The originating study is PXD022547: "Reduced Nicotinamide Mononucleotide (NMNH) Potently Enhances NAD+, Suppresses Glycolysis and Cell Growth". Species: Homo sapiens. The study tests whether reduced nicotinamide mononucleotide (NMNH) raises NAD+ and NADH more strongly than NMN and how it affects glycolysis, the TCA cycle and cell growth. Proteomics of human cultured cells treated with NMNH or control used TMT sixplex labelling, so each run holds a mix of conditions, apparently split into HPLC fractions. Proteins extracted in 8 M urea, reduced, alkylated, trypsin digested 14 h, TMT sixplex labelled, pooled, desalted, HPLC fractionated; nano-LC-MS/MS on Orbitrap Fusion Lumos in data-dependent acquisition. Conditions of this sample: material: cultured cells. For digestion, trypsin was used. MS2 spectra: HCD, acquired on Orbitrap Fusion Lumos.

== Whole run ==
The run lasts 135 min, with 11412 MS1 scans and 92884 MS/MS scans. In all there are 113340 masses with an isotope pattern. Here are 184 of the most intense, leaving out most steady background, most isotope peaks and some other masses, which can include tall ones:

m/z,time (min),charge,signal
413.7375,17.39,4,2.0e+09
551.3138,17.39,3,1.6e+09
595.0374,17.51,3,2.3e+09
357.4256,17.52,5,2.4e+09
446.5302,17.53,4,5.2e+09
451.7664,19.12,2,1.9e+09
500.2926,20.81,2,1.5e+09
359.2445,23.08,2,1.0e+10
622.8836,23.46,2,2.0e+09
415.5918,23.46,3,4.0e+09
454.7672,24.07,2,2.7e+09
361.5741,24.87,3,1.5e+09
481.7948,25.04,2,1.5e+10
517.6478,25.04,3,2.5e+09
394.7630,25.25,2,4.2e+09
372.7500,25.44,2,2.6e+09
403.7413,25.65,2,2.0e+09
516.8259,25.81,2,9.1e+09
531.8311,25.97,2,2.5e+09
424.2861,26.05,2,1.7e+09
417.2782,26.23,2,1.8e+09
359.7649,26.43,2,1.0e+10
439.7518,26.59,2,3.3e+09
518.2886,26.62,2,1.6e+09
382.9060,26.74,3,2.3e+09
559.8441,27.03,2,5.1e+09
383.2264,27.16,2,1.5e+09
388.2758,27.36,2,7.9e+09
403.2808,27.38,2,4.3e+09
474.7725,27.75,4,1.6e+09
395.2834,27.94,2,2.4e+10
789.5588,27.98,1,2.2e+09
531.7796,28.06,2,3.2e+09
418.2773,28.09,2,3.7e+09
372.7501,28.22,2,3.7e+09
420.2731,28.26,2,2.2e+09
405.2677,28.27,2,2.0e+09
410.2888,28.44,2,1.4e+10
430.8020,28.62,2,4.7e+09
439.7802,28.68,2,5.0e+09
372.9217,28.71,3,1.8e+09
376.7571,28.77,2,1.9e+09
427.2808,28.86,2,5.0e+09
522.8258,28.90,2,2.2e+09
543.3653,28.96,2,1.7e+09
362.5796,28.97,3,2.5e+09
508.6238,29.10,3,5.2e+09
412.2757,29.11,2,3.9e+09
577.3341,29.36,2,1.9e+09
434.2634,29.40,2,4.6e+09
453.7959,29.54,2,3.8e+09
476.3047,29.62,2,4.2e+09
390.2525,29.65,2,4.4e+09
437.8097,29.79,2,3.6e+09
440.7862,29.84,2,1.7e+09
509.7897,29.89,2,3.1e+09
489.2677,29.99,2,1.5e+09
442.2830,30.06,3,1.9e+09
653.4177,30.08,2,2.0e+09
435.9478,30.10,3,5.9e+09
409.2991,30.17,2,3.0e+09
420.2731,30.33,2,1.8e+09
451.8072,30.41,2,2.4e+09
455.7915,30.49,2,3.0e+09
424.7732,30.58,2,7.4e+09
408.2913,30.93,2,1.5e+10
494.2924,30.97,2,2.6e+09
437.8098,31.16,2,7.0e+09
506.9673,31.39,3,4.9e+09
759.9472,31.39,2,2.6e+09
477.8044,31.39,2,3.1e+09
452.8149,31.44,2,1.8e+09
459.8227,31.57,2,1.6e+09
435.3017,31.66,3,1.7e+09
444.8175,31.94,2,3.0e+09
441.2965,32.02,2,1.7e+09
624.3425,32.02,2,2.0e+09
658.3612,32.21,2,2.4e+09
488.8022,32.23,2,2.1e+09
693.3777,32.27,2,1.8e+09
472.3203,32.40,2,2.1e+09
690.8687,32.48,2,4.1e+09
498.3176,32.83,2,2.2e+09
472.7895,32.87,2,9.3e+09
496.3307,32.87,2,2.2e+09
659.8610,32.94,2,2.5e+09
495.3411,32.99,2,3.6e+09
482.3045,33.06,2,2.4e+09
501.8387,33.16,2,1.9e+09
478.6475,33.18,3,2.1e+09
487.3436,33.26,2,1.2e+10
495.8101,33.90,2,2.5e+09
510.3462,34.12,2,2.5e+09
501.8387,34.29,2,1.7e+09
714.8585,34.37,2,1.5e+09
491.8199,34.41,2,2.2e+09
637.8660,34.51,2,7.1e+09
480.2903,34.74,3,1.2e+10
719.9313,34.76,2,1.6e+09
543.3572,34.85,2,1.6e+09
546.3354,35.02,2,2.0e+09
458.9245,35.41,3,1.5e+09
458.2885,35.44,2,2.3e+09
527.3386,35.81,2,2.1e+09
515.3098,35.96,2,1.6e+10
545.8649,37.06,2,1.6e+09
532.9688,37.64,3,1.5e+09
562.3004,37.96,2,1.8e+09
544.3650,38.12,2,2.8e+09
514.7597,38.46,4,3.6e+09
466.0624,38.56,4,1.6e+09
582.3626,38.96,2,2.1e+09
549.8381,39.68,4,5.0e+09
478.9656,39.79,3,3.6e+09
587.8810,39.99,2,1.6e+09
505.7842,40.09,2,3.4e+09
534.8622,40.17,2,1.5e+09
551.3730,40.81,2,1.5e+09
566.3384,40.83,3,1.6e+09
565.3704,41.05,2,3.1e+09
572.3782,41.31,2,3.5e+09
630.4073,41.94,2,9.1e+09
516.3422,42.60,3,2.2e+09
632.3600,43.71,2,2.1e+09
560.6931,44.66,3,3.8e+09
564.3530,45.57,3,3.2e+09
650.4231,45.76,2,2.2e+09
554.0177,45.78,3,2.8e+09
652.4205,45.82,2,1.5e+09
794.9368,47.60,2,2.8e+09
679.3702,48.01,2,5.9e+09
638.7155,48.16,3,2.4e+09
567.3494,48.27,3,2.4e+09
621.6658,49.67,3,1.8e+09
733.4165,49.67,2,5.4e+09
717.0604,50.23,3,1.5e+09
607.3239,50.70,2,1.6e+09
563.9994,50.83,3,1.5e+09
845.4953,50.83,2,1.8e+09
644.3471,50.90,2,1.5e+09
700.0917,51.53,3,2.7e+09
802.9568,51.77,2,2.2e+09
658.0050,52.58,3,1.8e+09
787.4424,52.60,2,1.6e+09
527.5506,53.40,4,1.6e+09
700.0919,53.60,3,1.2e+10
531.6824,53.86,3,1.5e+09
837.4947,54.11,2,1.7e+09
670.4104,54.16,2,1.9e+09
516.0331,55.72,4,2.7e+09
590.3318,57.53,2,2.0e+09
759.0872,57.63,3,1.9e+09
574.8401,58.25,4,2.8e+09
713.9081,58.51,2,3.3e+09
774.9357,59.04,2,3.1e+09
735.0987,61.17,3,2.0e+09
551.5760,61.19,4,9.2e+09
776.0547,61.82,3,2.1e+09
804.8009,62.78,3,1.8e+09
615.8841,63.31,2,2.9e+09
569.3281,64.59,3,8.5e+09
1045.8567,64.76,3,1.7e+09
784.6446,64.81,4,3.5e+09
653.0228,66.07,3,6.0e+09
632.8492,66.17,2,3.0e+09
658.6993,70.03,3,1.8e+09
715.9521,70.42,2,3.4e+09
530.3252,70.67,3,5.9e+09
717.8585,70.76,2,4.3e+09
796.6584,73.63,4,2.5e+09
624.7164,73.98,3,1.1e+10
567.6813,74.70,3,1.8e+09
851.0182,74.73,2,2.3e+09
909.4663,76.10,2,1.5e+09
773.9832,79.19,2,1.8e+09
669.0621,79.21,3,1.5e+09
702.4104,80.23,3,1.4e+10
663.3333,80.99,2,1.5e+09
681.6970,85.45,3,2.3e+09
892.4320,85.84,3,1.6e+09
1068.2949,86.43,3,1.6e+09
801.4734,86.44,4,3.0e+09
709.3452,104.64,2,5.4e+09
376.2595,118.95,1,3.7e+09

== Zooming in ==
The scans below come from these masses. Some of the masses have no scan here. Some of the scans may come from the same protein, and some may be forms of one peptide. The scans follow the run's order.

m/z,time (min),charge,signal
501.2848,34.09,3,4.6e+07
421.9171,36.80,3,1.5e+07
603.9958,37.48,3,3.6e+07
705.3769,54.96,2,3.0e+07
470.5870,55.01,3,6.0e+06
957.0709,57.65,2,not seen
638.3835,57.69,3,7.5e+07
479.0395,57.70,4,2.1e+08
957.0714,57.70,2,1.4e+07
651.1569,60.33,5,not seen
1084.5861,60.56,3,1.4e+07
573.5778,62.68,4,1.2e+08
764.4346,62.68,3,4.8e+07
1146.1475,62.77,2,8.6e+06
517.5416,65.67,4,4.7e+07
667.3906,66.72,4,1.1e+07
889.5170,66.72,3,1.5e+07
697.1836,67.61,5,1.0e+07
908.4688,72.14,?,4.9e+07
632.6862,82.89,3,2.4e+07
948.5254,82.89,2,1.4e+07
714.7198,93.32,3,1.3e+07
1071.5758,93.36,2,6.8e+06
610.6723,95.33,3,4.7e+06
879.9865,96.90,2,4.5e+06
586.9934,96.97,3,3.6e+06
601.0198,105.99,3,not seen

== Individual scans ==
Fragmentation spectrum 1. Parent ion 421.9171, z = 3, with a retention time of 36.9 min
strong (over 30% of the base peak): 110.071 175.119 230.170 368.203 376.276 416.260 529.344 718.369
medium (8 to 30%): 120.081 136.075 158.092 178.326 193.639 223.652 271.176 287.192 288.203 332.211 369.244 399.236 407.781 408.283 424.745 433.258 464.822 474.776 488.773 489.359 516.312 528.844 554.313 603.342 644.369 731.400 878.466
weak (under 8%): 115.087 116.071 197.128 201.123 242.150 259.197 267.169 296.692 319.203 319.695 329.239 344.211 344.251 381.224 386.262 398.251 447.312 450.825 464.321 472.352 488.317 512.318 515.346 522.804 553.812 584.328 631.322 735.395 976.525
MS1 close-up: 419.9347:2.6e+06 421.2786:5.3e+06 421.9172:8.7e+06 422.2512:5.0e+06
Hits:
  (+229.16)-RFSDIQIR, confident, 99%
Ions assigned:
- y1, 175.119
- y2, 288.203
- y3, 416.260
- y4, 529.344
- y5, 644.369
- y6, 731.400
- y7, 878.466
- b1(2+), 193.639
- b2(2+), 267.169
- b4, 735.395
- b4(2+), 368.203
- b5(2+), 424.745
- b6, 976.525
- b6(2+), 488.773
- y1-NH3, 158.092
- y2-NH3, 271.176
- y3-H2O, 398.251
- y3-NH3, 399.236
- y4-NH3, 512.318
- b2-NH3, 516.312
- b3-NH3, 603.342
- b4-NH3, 718.369
- int(IQ), 242.150
- immonium F, 120.081
- whole tag, 230.170

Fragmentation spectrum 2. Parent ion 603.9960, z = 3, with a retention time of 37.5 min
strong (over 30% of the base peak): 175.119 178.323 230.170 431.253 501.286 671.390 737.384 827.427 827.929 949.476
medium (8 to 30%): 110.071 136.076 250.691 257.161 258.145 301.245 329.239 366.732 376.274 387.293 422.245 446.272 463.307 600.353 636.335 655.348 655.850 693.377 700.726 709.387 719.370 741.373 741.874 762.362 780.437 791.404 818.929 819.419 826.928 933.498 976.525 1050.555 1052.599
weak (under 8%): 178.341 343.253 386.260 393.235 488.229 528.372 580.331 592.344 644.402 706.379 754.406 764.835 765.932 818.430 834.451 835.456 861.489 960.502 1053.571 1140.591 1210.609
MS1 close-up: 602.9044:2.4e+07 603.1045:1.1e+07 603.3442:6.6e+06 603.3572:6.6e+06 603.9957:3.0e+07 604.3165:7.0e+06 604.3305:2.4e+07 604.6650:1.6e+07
Hits:
  (+229.16)-VGDVAYDEAK(+229.16)ER, confident, 99%
Ions assigned:
- y1, 175.119
- y4(2+), 366.732
- y5, 861.489
- y5(2+), 431.253
- y6, 976.525
- y8, 1210.609
- y9(2+), 655.348
- y11(2+), 741.373
- b1, 329.239
- b2, 386.260
- b3, 501.286
- b4, 600.353
- b5, 671.390
- b6, 834.451
- b7, 949.476
- b11(2+), 818.430
- y5-H2O(2+), 422.245
- a1, 301.245
- immonium Y, 136.076
- whole tag, 230.170
- y9(2+) isotope, 655.850
- y11(2+) isotope, 741.874

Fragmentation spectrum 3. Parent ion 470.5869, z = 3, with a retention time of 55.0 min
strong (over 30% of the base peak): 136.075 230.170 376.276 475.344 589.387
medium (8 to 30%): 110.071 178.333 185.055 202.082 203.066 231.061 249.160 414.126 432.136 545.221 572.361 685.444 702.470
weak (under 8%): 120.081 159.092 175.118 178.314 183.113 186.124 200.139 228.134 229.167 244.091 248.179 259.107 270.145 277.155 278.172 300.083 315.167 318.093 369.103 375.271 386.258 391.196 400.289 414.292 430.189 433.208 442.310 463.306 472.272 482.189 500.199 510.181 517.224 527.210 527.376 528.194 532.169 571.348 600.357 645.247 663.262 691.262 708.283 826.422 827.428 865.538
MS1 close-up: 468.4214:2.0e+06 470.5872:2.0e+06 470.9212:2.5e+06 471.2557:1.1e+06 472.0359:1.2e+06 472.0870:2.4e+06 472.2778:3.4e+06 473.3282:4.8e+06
Hits:
  DDSNLYINVK(+229.16), confident, 99%
Ions assigned:
- y1, 376.276
- y2, 475.344
- y3, 589.387
- y4, 702.470
- y5, 865.538
- b2, 231.061
- b3, 318.093
- b4, 432.136
- b5, 545.221
- b6, 708.283
- y3-NH3, 572.361
- y4-NH3, 685.444
- b3-H2O, 300.083
- b4-H2O, 414.126
- b5-H2O, 527.210
- b5-NH3, 528.194
- b6-NH3, 691.262
- a2, 203.066
- a5, 517.224
- int(NL-CO), 200.139
- int(SN), 202.082
- int(NL), 228.134
- int(LY-CO), 249.160
- int(LY), 277.155
- int(SNL), 315.167
- int(NLY), 391.196
- immonium Y, 136.075
- whole tag, 230.170

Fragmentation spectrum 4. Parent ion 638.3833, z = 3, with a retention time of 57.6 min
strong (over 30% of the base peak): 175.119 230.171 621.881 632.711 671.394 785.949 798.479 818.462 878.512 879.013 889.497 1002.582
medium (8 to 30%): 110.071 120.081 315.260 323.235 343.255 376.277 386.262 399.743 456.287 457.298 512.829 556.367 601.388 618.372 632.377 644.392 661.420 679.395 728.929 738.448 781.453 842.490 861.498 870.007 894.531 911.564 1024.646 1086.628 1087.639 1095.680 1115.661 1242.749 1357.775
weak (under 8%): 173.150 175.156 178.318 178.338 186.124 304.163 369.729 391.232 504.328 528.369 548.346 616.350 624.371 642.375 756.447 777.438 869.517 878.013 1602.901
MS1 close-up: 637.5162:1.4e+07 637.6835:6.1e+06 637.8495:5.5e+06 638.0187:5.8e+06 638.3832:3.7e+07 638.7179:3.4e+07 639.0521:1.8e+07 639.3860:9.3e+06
Hits:
  (+229.16)-LNVDFALIHK(+229.16)ER, confident, 99%
Ions assigned:
- y1, 175.119
- y2, 304.163
- y3, 661.420
- y4, 798.479
- y4(2+), 399.743
- y5, 911.564
- y5(2+), 456.287
- y6, 1024.646
- y6(2+), 512.829
- y7, 1095.680
- y7(2+), 548.346
- y8, 1242.749
- y8(2+), 621.881
- y9, 1357.775
- y9(2+), 679.395
- y10(2+), 728.929
- y11(2+), 785.949
- b1, 343.255
- b2, 457.298
- b3, 556.367
- b4, 671.394
- b5, 818.462
- b6, 889.497
- b7, 1002.582
- b8, 1115.661
- y3-NH3, 644.392
- y4-NH3, 781.453
- y4-NH3(2+), 391.232
- y5-NH3, 894.531
- y11-NH3(2+), 777.438
- b11-NH3(2+), 861.498
- a1, 315.260
- a3, 528.369
- p-H2O(3+), 632.377
- p-NH3(3+), 632.711
- int(HK(+229.16)E), 624.371
- immonium H, 110.071
- immonium F, 120.081
- whole tag, 230.171

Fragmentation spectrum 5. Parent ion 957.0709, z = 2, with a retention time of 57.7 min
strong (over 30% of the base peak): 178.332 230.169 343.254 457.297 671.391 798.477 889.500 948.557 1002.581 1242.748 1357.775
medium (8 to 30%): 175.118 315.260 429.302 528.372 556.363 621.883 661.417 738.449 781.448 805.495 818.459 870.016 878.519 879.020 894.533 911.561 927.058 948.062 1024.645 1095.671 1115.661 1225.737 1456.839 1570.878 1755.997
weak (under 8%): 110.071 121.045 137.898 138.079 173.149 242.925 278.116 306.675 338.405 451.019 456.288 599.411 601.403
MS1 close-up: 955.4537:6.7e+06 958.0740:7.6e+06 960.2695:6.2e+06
Same neutral mass as scan 4, at another charge and at about the same time. Shared peaks include scan 4's y3, y4, y5, y6, y7, y8, y8(2+) and y9.
Hits:
  (+229.16)-LNVDFALIHK(+229.16)ER, confident, 99%
Ions assigned:
- y1, 175.118
- y3, 661.417
- y4, 798.477
- y5, 911.561
- y6, 1024.645
- y7, 1095.671
- y8, 1242.748
- y8(2+), 621.883
- y9, 1357.775
- y10, 1456.839
- y11, 1570.878
- b1, 343.254
- b2, 457.297
- b3, 556.363
- b4, 671.391
- b5, 818.459
- b6, 889.500
- b7, 1002.581
- b8, 1115.661
- b10(2+), 805.495
- b11(2+), 870.016
- y4-NH3, 781.448
- y5-NH3, 894.533
- a1, 315.260
- a2, 429.302
- a3, 528.372
- p-H2O(2+), 948.062
- p-NH3(2+), 948.557
- immonium H, 110.071
- whole tag, 230.169

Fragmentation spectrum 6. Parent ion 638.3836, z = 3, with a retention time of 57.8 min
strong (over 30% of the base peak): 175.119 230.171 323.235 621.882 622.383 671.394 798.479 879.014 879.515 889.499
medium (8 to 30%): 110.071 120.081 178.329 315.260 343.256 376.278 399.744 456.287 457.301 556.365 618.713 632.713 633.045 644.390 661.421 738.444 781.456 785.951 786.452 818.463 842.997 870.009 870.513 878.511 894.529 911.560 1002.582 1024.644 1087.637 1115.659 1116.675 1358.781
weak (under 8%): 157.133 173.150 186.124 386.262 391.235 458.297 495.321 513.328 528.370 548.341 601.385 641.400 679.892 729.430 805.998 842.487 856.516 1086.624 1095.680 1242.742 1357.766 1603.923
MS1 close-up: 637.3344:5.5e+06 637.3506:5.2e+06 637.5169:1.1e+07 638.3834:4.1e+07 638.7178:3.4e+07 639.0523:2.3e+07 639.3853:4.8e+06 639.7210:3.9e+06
The same precursor as scan 4 and at about the same time. The peaks in common include that scan's y5(2+), y6, y7, y7(2+), y8, y8(2+), y9 and y11(2+).
Hits:
  (+229.16)-LNVDFALIHK(+229.16)ER, confident, 99%
Ions assigned:
- y1, 175.119
- y3, 661.421
- y4, 798.479
- y4(2+), 399.744
- y5, 911.560
- y5(2+), 456.287
- y6, 1024.644
- y7, 1095.680
- y7(2+), 548.341
- y8, 1242.742
- y8(2+), 621.882
- y9, 1357.766
- y11(2+), 785.951
- b1, 343.256
- b2, 457.301
- b3, 556.365
- b4, 671.394
- b5, 818.463
- b6, 889.499
- b7, 1002.582
- b8, 1115.659
- b11(2+), 870.009
- y3-NH3, 644.390
- y4-NH3, 781.456
- y4-NH3(2+), 391.235
- y5-NH3, 894.529
- a1, 315.260
- a3, 528.370
- p-NH3(3+), 632.713
- int(HK(+229.16)), 495.321
- immonium H, 110.071
- immonium F, 120.081
- whole tag, 230.171
- y8(2+) isotope, 622.383
- p-NH3(3+) isotope, 633.045
- y11(2+) isotope, 786.452
- b11(2+) isotope, 870.513
- y9 isotope, 1358.781

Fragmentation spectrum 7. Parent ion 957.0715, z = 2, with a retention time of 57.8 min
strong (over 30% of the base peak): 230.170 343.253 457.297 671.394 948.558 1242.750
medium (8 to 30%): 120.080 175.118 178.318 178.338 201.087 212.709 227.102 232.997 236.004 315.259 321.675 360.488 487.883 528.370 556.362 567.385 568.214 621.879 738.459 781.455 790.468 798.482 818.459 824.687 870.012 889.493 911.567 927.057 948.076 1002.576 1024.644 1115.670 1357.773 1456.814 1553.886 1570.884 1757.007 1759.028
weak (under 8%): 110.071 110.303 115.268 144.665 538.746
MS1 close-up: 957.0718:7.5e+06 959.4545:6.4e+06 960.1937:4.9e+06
Same neutral mass as scan 4, at another charge and at about the same time. Shared peaks include scan 4's b8, y1, y4, y5, y6, y8, y8(2+) and y9.
Hits:
  (+229.16)-LNVDFALIHK(+229.16)ER, confident, 99%
Ions assigned:
- y1, 175.118
- y4, 798.482
- y5, 911.567
- y6, 1024.644
- y8, 1242.750
- y8(2+), 621.879
- y9, 1357.773
- y11, 1570.884
- b1, 343.253
- b2, 457.297
- b3, 556.362
- b4, 671.394
- b5, 818.459
- b6, 889.493
- b7, 1002.576
- b8, 1115.670
- b11(2+), 870.012
- y4-NH3, 781.455
- a1, 315.259
- a3, 528.370
- a5, 790.468
- p-H2O(2+), 948.076
- p-NH3(2+), 948.558
- immonium H, 110.071
- immonium F, 120.080
- whole tag, 230.170

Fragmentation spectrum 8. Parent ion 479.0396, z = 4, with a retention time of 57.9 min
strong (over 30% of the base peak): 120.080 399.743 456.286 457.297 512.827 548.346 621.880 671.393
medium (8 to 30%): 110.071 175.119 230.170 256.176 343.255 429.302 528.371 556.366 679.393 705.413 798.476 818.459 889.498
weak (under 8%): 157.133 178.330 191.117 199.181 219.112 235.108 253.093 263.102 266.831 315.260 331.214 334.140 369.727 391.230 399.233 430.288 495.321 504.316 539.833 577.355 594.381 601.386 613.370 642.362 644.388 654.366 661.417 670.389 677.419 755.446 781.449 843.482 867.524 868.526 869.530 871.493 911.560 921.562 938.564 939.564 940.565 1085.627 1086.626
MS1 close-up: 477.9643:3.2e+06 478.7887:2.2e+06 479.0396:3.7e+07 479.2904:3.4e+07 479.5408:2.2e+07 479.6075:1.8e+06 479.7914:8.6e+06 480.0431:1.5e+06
Same neutral mass as scan 6, at another charge and at about the same time. Recurring here: that scan's y1, y3, y4, y4(2+), y5, y5(2+), y7(2+) and y8(2+).
Hits:
  (+229.16)-LNVDFALIHK(+229.16)ER, confident, 99%
Ions assigned:
- y1, 175.119
- y3, 661.417
- y3(2+), 331.214
- y4, 798.476
- y4(2+), 399.743
- y4(3+), 266.831
- y5, 911.560
- y5(2+), 456.286
- y6(2+), 512.827
- y7(2+), 548.346
- y8(2+), 621.880
- y9(2+), 679.393
- b1, 343.255
- b2, 457.297
- b3, 556.366
- b4, 671.393
- b5, 818.459
- b6, 889.498
- y3-NH3, 644.388
- y4-NH3, 781.449
- y4-NH3(2+), 391.230
- y6-NH3(2+), 504.316
- y7-NH3(2+), 539.833
- y8-NH3(2+), 613.370
- y9-H2O(2+), 670.389
- b4-NH3, 654.366
- b6-H2O, 871.493
- a1, 315.260
- a2, 429.302
- a3, 528.371
- int(FA-CO), 191.117
- int(FA), 219.112
- int(DF-CO), 235.108
- int(DF), 263.102
- int(DFA), 334.140
- int(HK(+229.16)), 495.321
- immonium H, 110.071
- immonium F, 120.080
- whole tag, 230.170

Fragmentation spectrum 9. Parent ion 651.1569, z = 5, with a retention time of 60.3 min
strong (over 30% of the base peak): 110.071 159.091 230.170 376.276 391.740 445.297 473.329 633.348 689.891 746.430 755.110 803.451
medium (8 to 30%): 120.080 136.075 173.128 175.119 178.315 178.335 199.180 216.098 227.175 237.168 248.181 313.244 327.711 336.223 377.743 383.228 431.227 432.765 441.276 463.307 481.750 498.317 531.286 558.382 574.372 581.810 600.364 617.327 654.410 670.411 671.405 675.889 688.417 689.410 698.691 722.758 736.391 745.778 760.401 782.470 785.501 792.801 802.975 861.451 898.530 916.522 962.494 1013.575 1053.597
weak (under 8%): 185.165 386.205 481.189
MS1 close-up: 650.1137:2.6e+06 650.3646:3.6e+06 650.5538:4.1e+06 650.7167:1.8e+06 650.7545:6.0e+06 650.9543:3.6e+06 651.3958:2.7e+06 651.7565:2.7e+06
Hits:
  SK(+229.16)IVGAPMHDLLLWNNATVTTC(+57.02)HSK(+229.16), confident, 99%
Ions assigned:
- y1, 376.276
- y2, 463.307
- y3, 600.364
- y4, 760.401
- y5, 861.451
- y5(2+), 431.227
- y6, 962.494
- y6(2+), 481.750
- y7(2+), 531.286
- y8(2+), 581.810
- y9(2+), 617.327
- b2, 445.297
- b3, 558.382
- b10(2+), 633.348
- b11(2+), 689.891
- b12(2+), 746.430
- b13(2+), 802.975
- int(NATV), 386.205
- int(PMHD), 481.189
- immonium H, 110.071
- immonium W, 159.091
- whole tag, 230.170

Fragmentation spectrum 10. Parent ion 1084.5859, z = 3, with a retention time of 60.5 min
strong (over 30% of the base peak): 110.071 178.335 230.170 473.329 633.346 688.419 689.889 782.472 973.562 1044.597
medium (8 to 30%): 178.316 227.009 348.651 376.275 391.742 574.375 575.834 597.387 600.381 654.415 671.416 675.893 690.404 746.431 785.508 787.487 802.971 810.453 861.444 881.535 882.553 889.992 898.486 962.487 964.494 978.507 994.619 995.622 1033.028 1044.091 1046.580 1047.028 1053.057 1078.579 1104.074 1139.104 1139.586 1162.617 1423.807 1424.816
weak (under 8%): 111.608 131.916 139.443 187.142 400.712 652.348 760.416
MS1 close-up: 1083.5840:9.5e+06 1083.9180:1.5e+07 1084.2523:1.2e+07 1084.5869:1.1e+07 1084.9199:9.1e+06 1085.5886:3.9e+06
The same neutral mass as scan 9, at another charge and at about the same time. The peaks in common include scan 9's b10(2+), b11(2+), b12(2+), b13(2+), y1, y5 and y6.
Hits:
  SK(+229.16)IVGAPMHDLLLWNNATVTTC(+57.02)HSK(+229.16), fairly confident, 90%
Ions assigned:
- y1, 376.275
- y5, 861.444
- y6, 962.487
- y8, 1162.617
- b6, 785.508
- b7, 882.553
- b9(2+), 575.834
- b10(2+), 633.346
- b11(2+), 689.889
- b12(2+), 746.431
- b13(2+), 802.971
- p-H2O(3+), 1078.579
- immonium H, 110.071
- whole tag, 230.170

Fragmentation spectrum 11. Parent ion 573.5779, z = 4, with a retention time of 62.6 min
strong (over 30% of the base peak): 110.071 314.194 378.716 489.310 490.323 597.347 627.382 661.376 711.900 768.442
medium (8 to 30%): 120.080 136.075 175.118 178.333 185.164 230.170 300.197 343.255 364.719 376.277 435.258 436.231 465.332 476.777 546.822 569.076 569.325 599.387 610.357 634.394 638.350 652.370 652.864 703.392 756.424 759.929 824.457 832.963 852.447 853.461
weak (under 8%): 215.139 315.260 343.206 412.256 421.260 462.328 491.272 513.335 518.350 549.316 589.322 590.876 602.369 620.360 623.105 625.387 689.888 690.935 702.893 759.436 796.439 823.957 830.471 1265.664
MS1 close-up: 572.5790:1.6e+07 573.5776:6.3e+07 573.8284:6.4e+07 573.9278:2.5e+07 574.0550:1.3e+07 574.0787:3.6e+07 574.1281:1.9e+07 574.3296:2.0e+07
Hits:
  (+229.16)-IFHELTQTDK(+229.16)ALFNR, confident, 99%
Ions assigned:
- y1, 175.118
- y3, 436.231
- y4, 549.316
- y6(2+), 489.310
- y7(2+), 546.822
- y8(2+), 597.347
- y9(2+), 661.376
- y10(2+), 711.900
- y11(2+), 768.442
- y12(2+), 832.963
- b1, 343.255
- b2, 490.323
- b3, 627.382
- b3(2+), 314.194
- b4, 756.424
- b4(2+), 378.716
- b5(2+), 435.258
- y9-H2O(2+), 652.370
- y9-NH3(2+), 652.864
- y10-H2O(2+), 702.893
- y10-NH3(2+), 703.392
- y11-H2O(2+), 759.436
- y11-NH3(2+), 759.929
- y12-H2O(2+), 823.957
- y12-NH3(2+), 824.457
- b6-H2O(2+), 476.777
- a1, 315.260
- a2, 462.328
- a3, 599.387
- p-H2O(4+), 569.076
- p-NH3(4+), 569.325
- int(LT), 215.139
- immonium H, 110.071
- immonium F, 120.080
- whole tag, 230.170

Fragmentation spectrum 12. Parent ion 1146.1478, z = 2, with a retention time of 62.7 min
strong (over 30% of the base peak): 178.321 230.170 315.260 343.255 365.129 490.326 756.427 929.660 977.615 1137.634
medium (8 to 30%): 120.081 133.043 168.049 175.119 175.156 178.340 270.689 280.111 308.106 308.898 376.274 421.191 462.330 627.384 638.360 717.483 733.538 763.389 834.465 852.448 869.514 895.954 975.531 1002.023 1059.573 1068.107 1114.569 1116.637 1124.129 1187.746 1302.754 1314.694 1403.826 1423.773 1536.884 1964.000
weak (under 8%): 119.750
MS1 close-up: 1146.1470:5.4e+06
The same neutral mass as scan 11, in a different charge state and at about the same time. The peaks in common include that scan's b1, b2, b3, b4 and y1.
Hits:
  (+229.16)-IFHELTQTDK(+229.16)ALFNR, confident, 99%
Ions assigned:
- y1, 175.119
- y6, 977.615
- b1, 343.255
- b2, 490.326
- b3, 627.384
- b4, 756.427
- b5, 869.514
- b9, 1314.694
- a1, 315.260
- a2, 462.330
- p-NH3(2+), 1137.634
- immonium F, 120.081
- whole tag, 230.170

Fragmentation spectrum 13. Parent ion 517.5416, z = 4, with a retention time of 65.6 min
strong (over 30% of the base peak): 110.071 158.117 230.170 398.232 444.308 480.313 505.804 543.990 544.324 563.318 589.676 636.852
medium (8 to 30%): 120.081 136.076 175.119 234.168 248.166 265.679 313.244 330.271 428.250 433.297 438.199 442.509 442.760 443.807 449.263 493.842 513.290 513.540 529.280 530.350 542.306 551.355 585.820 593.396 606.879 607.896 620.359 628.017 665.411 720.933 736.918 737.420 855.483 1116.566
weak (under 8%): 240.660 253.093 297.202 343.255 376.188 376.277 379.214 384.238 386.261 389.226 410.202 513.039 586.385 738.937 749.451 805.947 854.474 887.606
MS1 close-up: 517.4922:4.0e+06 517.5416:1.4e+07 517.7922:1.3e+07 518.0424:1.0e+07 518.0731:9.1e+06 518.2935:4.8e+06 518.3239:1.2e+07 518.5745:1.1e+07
Hits:
  (+229.16)-LDHK(+72.02)FDLMYAK(+229.16)R, leaning, 70%
Ions assigned:
- y1, 175.119
- y5(2+), 449.263
- y6(2+), 505.804
- y7(2+), 563.318
- y8(2+), 636.852
- y9(2+), 736.918
- b1, 343.255
- b4(2+), 398.232
- b6(2+), 529.280
- b7(2+), 585.820
- y3-NH3, 586.385
- y4-NH3, 749.451
- b4-H2O(2+), 389.226
- p-H2O(4+), 513.039
- p-NH3(4+), 513.290
- int(FDL), 376.188
- immonium H, 110.071
- immonium F, 120.081
- immonium Y, 136.076
- whole tag, 230.170
- p-NH3(4+) isotope, 513.540
- y9(2+) isotope, 737.420

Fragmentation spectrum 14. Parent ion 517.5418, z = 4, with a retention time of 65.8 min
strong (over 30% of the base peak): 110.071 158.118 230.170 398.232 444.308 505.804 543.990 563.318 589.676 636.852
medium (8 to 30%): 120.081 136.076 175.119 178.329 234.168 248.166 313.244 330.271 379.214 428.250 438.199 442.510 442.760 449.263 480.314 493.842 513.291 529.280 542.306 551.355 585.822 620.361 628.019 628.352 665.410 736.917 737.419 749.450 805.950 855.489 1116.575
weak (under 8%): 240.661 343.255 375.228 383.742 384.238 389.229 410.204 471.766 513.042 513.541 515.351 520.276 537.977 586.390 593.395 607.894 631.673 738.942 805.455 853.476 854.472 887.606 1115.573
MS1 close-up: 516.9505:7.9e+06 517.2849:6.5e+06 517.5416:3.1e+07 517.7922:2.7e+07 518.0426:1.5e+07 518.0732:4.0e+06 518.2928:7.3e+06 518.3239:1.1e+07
Hits:
  (+229.16)-LDHK(+72.02)FDLMYAK(+229.16)R, leaning, 70%
Ions assigned:
- y1, 175.119
- y4(2+), 383.742
- y5(2+), 449.263
- y6(2+), 505.804
- y7(2+), 563.318
- y8(2+), 636.852
- y9(2+), 736.917
- b1, 343.255
- b4(2+), 398.232
- b5(2+), 471.766
- b6(2+), 529.280
- b7(2+), 585.822
- y2-NH3, 515.351
- y3-NH3, 586.390
- y4-NH3, 749.450
- y4-NH3(2+), 375.228
- b4-H2O(2+), 389.229
- b6-H2O(2+), 520.276
- p-H2O(4+), 513.042
- p-NH3(4+), 513.291
- immonium H, 110.071
- immonium F, 120.081
- immonium Y, 136.076
- whole tag, 230.170
- p-NH3(4+) isotope, 513.541

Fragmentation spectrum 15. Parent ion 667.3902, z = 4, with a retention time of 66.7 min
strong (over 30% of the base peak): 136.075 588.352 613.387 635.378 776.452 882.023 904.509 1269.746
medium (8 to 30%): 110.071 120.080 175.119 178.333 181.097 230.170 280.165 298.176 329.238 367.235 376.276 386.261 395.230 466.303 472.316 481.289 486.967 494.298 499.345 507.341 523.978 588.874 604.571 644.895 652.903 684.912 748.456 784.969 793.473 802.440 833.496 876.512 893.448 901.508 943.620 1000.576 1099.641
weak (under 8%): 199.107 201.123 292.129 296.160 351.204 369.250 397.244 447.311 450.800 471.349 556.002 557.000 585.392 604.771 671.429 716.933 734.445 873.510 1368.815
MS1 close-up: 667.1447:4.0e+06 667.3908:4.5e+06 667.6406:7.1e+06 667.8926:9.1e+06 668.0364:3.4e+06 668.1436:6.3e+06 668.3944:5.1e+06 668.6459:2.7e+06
Hits:
  (+229.16)-VGINYQPPTVVPGGDLAK(+229.16)VQR, confident, 99%
Ions assigned:
- y1, 175.119
- y6, 943.620
- y6(2+), 472.316
- y10, 1269.746
- y10(2+), 635.378
- y11, 1368.815
- y11(2+), 684.912
- y12(2+), 734.445
- y13(2+), 784.969
- y14(2+), 833.496
- y14(3+), 556.002
- y15(2+), 882.023
- y15(3+), 588.352
- b1, 329.238
- b2, 386.261
- b3, 499.345
- b4, 613.387
- b5, 776.452
- b6, 904.509
- y15-NH3(2+), 873.510
- a3, 471.349
- a4, 585.392
- a5, 748.456
- a6, 876.512
- int(PT-H2O), 181.097
- int(PT), 199.107
- int(TV), 201.123
- int(PTV-H2O), 280.165
- int(YQ), 292.129
- int(PPT), 296.160
- int(PTV), 298.176
- int(PPTV), 395.230
- int(PTVV), 397.244
- int(PPTVV), 494.298
- immonium Y, 136.075
- whole tag, 230.170

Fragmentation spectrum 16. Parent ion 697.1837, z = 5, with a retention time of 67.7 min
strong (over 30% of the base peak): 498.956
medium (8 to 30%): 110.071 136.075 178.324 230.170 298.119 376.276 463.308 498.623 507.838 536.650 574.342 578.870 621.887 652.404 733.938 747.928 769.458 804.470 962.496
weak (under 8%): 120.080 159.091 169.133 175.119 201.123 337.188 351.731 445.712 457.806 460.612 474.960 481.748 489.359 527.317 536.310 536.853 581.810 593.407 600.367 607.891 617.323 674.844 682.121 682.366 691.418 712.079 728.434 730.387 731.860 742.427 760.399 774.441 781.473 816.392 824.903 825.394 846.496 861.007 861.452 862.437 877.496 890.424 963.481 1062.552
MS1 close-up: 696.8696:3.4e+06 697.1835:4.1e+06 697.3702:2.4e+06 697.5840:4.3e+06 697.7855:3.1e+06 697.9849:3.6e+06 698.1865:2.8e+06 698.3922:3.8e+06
Compared with scan 9, the neutral mass is about 230.13 Da heavier. The peaks in common include scan 9's y2, y3, y4, y5, y6, y6(2+), y8(2+) and y9(2+).
Hits:
  (+229.16)-SK(+229.16)IVGAPMHDLLLWNN(+0.98)ATVTTC(+57.02)HSK(+229.16), tentative, 60%
  (+229.16)-SK(+229.16)IVGAPMHDLLLWN(+0.98)NATVTTC(+57.02)HSK(+229.16), doubtful, 35%
Ions assigned (best match):
- y1, 376.276
- y2, 463.308
- y3, 600.367
- y4, 760.399
- y5, 861.452
- y6, 962.496
- y6(2+), 481.748
- y8(2+), 581.810
- y9(2+), 617.323
- y10(2+), 674.844
- y11(2+), 731.860
- y12(2+), 824.903
- b6(2+), 507.838
- b8(2+), 621.887
- b9(3+), 460.612
- b10(2+), 747.928
- b10(3+), 498.956
- b11(2+), 804.470
- b11(3+), 536.650
- b12(2+), 861.007
- b12(3+), 574.342
- b15(3+), 712.079
- y12-NH3(2+), 816.392
- int(TV), 201.123
- immonium H, 110.071
- immonium W, 159.091
- whole tag, 230.170

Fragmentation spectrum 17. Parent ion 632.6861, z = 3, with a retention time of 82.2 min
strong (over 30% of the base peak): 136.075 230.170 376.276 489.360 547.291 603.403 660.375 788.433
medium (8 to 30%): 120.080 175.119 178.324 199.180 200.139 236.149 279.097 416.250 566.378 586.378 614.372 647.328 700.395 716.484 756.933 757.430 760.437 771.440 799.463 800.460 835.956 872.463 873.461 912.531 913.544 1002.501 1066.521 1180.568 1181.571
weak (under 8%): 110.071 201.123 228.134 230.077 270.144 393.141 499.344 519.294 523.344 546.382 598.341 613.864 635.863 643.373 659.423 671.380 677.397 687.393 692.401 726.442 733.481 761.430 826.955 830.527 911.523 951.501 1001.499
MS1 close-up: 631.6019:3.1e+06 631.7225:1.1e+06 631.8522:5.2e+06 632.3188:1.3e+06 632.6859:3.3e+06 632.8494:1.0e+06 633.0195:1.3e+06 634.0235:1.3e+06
Hits:
  (+229.16)-WMIQYN(+0.98)NLNLK(+229.16), confident, 98%
Ions assigned:
- y1, 376.276
- y2, 489.360
- y3, 603.403
- y4, 716.484
- y5, 830.527
- b1, 416.250
- b2, 547.291
- b3, 660.375
- b4, 788.433
- b5, 951.501
- b6, 1066.521
- b7, 1180.568
- y3-NH3, 586.378
- a2, 519.294
- a4, 760.437
- int(NL-CO), 200.139
- int(NL), 228.134
- int(N(+0.98)N), 230.077
- int(YN(+0.98)), 279.097
- int(YN(+0.98)N), 393.141
- immonium Y, 136.075
- whole tag, 230.170
- b7 isotope, 1181.571

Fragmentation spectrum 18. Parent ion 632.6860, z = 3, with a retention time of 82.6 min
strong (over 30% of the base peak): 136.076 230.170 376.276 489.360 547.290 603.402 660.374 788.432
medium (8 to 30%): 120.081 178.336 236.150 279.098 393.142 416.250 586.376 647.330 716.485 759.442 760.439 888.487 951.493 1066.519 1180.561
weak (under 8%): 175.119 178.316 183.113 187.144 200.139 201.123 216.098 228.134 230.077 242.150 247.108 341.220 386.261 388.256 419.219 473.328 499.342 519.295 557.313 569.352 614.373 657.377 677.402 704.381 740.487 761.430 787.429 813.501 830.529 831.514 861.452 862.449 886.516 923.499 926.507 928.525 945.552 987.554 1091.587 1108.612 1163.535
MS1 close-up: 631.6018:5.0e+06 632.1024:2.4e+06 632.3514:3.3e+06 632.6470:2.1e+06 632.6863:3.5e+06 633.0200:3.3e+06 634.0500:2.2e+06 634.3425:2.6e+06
The same precursor as scan 17 and at about the same time. The peaks in common include scan 17's b5, b6, b7, y1, y2, y3, y4 and y5.
Hits:
  (+229.16)-WMIQYN(+0.98)NLNLK(+229.16), fairly confident, 90%
  (+229.16)-WMIQYNN(+0.98)LNLK(+229.16), doubtful, 5%
Ions assigned (best match):
- y1, 376.276
- y2, 489.360
- y3, 603.402
- y4, 716.485
- y5, 830.529
- y6, 945.552
- y7, 1108.612
- b1, 416.250
- b2, 547.290
- b3, 660.374
- b4, 788.432
- b5, 951.493
- b6, 1066.519
- b7, 1180.561
- y3-NH3, 586.376
- y5-NH3, 813.501
- y6-NH3, 928.525
- y7-NH3, 1091.587
- b7-NH3, 1163.535
- a1, 388.256
- a2, 519.295
- a4, 760.439
- a5, 923.499
- int(NL-CO), 200.139
- int(NL), 228.134
- int(N(+0.98)N), 230.077
- int(IQ), 242.150
- int(YN(+0.98)), 279.098
- int(LNL), 341.220
- int(YN(+0.98)N), 393.142
- immonium Y, 136.076
- whole tag, 230.170

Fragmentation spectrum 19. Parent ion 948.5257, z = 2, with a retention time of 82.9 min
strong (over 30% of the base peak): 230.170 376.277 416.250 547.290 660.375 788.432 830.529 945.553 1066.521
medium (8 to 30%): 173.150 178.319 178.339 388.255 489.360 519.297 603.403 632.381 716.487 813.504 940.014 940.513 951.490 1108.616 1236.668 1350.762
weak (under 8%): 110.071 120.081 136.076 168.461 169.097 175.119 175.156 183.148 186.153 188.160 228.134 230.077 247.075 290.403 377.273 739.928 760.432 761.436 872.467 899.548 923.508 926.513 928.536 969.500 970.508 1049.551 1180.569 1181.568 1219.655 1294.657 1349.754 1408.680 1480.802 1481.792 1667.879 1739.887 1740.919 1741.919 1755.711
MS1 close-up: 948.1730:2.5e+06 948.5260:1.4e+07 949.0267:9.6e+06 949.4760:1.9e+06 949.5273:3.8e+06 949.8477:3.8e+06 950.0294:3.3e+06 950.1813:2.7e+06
The same neutral mass as scan 17, in a different charge state. The peaks in common include scan 17's b5, b6, b7, y1, y2, y3, y4 and y5.
Hits:
  (+229.16)-WMIQYN(+0.98)NLNLK(+229.16), confident, 99%
Ions assigned:
- y1, 376.277
- y2, 489.360
- y3, 603.403
- y4, 716.487
- y5, 830.529
- y6, 945.553
- y7, 1108.616
- y8, 1236.668
- y9, 1349.754
- y10, 1480.802
- b1, 416.250
- b2, 547.290
- b3, 660.375
- b4, 788.432
- b5, 951.490
- b6, 1066.521
- b7, 1180.569
- y5-NH3, 813.504
- y6-NH3, 928.536
- y8-NH3, 1219.655
- a1, 388.255
- a2, 519.297
- a3, 632.381
- a4, 760.432
- p-NH3(2+), 940.014
- int(NL), 228.134
- int(N(+0.98)N), 230.077
- immonium Y, 136.076
- whole tag, 230.170
- p-NH3(2+) isotope, 940.513
- b7 isotope, 1181.568
- y9 isotope, 1350.762
- y10 isotope, 1481.792

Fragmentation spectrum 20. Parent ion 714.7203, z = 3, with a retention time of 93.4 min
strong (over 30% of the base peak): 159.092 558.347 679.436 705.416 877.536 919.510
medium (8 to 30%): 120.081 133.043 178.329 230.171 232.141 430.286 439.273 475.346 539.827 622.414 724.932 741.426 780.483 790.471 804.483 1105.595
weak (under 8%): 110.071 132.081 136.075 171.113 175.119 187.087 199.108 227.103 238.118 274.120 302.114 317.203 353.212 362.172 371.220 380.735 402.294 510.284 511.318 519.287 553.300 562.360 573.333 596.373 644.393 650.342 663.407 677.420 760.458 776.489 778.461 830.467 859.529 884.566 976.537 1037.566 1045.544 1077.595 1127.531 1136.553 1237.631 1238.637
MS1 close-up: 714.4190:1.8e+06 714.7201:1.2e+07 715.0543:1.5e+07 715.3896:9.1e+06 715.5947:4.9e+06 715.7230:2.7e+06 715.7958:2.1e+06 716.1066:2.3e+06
Hits:
  (+229.16)-SIQFVDWC(+57.02)PTGFK(+229.16)V, confident, 99%
Ions assigned:
- y2, 475.346
- y3, 622.414
- y4, 679.436
- y5, 780.483
- y6, 877.536
- y6(2+), 439.273
- y7, 1037.566
- y7(2+), 519.287
- b1, 317.203
- b2, 430.286
- b3, 558.347
- b4, 705.416
- b5, 804.483
- b6, 919.510
- b7, 1105.595
- y6-H2O, 859.529
- y7-H2O(2+), 510.284
- a2, 402.294
- a4, 677.420
- a5, 776.489
- a7, 1077.595
- int(PT-CO), 171.113
- int(PT), 199.108
- int(DW-CO), 274.120
- int(DW), 302.114
- int(FVD), 362.172
- int(GFK(+229.16)), 562.360
- int(TGFK(+229.16)), 663.407
- int(PTGFK(+229.16)), 760.458
- immonium F, 120.081
- immonium C(cam), 133.043
- immonium W, 159.092
- whole tag, 230.171

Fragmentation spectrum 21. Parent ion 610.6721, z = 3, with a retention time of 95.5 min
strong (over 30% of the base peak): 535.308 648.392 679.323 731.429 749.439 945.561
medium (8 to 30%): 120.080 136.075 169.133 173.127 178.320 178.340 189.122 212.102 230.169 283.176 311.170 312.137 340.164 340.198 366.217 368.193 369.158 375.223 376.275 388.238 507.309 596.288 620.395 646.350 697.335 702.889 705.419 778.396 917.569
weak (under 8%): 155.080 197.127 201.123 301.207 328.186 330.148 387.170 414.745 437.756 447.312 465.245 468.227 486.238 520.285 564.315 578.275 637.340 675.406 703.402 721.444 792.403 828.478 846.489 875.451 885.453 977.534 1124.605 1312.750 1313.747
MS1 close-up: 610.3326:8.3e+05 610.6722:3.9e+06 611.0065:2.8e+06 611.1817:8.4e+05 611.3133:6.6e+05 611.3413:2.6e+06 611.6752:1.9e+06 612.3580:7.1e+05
Hits:
  (+229.16)-ASFITPVPGGVGPMTVA, confident, 99%
Ions assigned:
- y2, 189.122
- y10, 885.453
- b1, 301.207
- b2, 388.238
- b3, 535.308
- b4, 648.392
- b5, 749.439
- b6, 846.489
- b7, 945.561
- b12, 1312.750
- b5-H2O, 731.429
- b6-H2O, 828.478
- a3, 507.309
- a4, 620.395
- a5, 721.444
- a7, 917.569
- int(PG), 155.080
- int(PV-CO), 169.133
- int(TV-CO), 173.127
- int(PV), 197.127
- int(TV), 201.123
- int(PGG), 212.102
- int(VPGG), 311.170
- int(PMT-H2O), 312.137
- int(PMT), 330.148
- int(PGGVG), 368.193
- int(GPMT), 387.170
- int(PGGVGP), 465.245
- immonium F, 120.080
- whole tag, 230.169
- b12 isotope, 1313.747

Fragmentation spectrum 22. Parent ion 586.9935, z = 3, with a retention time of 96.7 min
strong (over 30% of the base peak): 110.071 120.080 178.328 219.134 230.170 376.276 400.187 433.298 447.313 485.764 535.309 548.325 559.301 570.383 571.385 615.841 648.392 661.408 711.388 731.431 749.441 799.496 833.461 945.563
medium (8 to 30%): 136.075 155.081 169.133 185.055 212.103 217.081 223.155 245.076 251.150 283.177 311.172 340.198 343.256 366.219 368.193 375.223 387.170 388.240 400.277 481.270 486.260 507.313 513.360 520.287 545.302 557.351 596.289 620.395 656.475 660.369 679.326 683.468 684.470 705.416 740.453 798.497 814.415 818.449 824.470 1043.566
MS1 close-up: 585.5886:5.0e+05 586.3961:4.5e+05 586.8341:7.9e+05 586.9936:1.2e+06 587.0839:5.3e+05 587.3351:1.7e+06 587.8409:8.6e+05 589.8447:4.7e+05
Compared with scan 21, the neutral mass is about 71.04 Da lighter. Shared peaks include that scan's b2, b3, b4, b5 and b7. Shifted by that mass: that scan's y10 to 814.415 (y9 here).
Hits:
  (+229.16)-ASFITPVPGGVGPMTV, fairly confident, 90%
Ions assigned:
- y2, 219.134
- y9, 814.415
- b2, 388.240
- b3, 535.309
- b4, 648.392
- b5, 749.441
- b7, 945.563
- b5-H2O, 731.431
- a3, 507.313
- a4, 620.395
- int(PGG), 212.103
- int(VPGG), 311.172
- int(PGGVG), 368.193
- int(GPMT), 387.170
- immonium F, 120.080
- whole tag, 230.170

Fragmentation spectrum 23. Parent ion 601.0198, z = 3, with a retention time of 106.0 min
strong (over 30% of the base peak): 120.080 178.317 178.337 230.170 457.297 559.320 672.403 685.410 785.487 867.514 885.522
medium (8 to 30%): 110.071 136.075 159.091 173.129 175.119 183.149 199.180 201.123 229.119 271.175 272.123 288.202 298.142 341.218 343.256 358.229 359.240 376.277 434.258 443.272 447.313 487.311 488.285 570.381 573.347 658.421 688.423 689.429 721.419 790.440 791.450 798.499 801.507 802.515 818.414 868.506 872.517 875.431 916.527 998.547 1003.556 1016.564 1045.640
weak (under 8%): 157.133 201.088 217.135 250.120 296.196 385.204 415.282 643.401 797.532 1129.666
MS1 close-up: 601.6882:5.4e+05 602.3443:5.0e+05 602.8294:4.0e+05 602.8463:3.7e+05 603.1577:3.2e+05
Hits:
  (+229.16)-QVIDISMILAEAIR, confident, 99%
Ions assigned:
- y1, 175.119
- y2, 288.202
- y3, 359.240
- y4, 488.285
- y5, 559.320
- y6, 672.403
- y7, 785.487
- y8, 916.527
- y9, 1003.556
- b1, 358.229
- b2, 457.297
- b3, 570.381
- b4, 685.410
- b5, 798.499
- b6, 885.522
- b7, 1016.564
- y2-NH3, 271.175
- b6-H2O, 867.514
- b6-NH3, 868.506
- b7-H2O, 998.547
- int(IS-CO), 173.129
- int(AE), 201.088
- int(IS), 201.123
- int(ID), 229.119
- int(AEA), 272.123
- whole tag, 230.170

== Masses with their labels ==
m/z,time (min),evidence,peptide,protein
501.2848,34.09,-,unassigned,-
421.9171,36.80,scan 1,(+229.16)-RFSDIQIR,MTHFD1
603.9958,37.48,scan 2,(+229.16)-VGDVAYDEAK(+229.16)ER,MTHFD1
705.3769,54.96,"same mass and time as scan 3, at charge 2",DDSNLYINVK(+229.16),MTHFD1
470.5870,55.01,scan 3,DDSNLYINVK(+229.16),MTHFD1
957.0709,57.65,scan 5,(+229.16)-LNVDFALIHK(+229.16)ER,PRPS1 (or a close relative)
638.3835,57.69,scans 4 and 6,(+229.16)-LNVDFALIHK(+229.16)ER,PRPS1 (or a close relative)
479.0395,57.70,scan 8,(+229.16)-LNVDFALIHK(+229.16)ER,PRPS1 (or a close relative)
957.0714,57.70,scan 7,(+229.16)-LNVDFALIHK(+229.16)ER,PRPS1 (or a close relative)
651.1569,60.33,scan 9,SK(+229.16)IVGAPMHDLLLWNNATVTTC(+57.02)HSK(+229.16),MTHFD1
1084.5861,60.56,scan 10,SK(+229.16)IVGAPMHDLLLWNNATVTTC(+57.02)HSK(+229.16),MTHFD1
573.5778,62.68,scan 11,(+229.16)-IFHELTQTDK(+229.16)ALFNR,MTHFD1
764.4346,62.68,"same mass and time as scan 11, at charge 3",(+229.16)-IFHELTQTDK(+229.16)ALFNR,MTHFD1
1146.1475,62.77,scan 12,(+229.16)-IFHELTQTDK(+229.16)ALFNR,MTHFD1
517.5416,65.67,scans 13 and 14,(+229.16)-LDHK(+72.02)FDLMYAK(+229.16)R (uncertain),"TUBA1B (or a close relative), if the peptide is right"
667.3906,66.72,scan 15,(+229.16)-VGINYQPPTVVPGGDLAK(+229.16)VQR,TUBA1B (or a close relative)
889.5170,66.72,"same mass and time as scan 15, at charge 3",(+229.16)-VGINYQPPTVVPGGDLAK(+229.16)VQR,TUBA1B (or a close relative)
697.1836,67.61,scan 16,(+229.16)-SK(+229.16)IVGAPMHDLLLWNN(+0.98)ATVTTC(+57.02)HSK(+229.16) (site uncertain),MTHFD1
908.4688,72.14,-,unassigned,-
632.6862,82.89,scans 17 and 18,(+229.16)-WMIQYN(+0.98)NLNLK(+229.16),MTHFD1
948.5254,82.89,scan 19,(+229.16)-WMIQYN(+0.98)NLNLK(+229.16),MTHFD1
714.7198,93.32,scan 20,(+229.16)-SIQFVDWC(+57.02)PTGFK(+229.16)V,TUBA1B (or a close relative)
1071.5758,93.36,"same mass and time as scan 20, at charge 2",(+229.16)-SIQFVDWC(+57.02)PTGFK(+229.16)V,TUBA1B (or a close relative)
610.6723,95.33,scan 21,(+229.16)-ASFITPVPGGVGPMTVA,MTHFD1
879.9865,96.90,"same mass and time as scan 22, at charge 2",(+229.16)-ASFITPVPGGVGPMTV,MTHFD1
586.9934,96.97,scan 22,(+229.16)-ASFITPVPGGVGPMTV,MTHFD1
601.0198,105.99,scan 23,(+229.16)-QVIDISMILAEAIR,PRPS1 (or a close relative)

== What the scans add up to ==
- Scans 1, 2, 3, 9, 10, 11, 12, 16, 17, 18, 19, 21 and 22: 8 peptides of C-1-tetrahydrofolate synthase, cytoplasmic (MTHFD1, P11586). These scans cover residues 47-56, 174-198, 253-281, 303-313, 464-478 and 488-495 of its 935 residues.
- Scans 4, 5, 6, 7, 8 and 23: 2 peptides of Ribose-phosphate pyrophosphokinase 1 (PRPS1, P60891). These scans cover residues 185-196 and 288-301 of its 318 residues. Each could also come from a close relative.
- Scans 15 and 20: 2 peptides of Tubulin alpha-1B chain (TUBA1B, P68363). These scans cover residues 340-373 of its 451 residues. Each could also come from a close relative. Scans 13 and 14 may belong here too.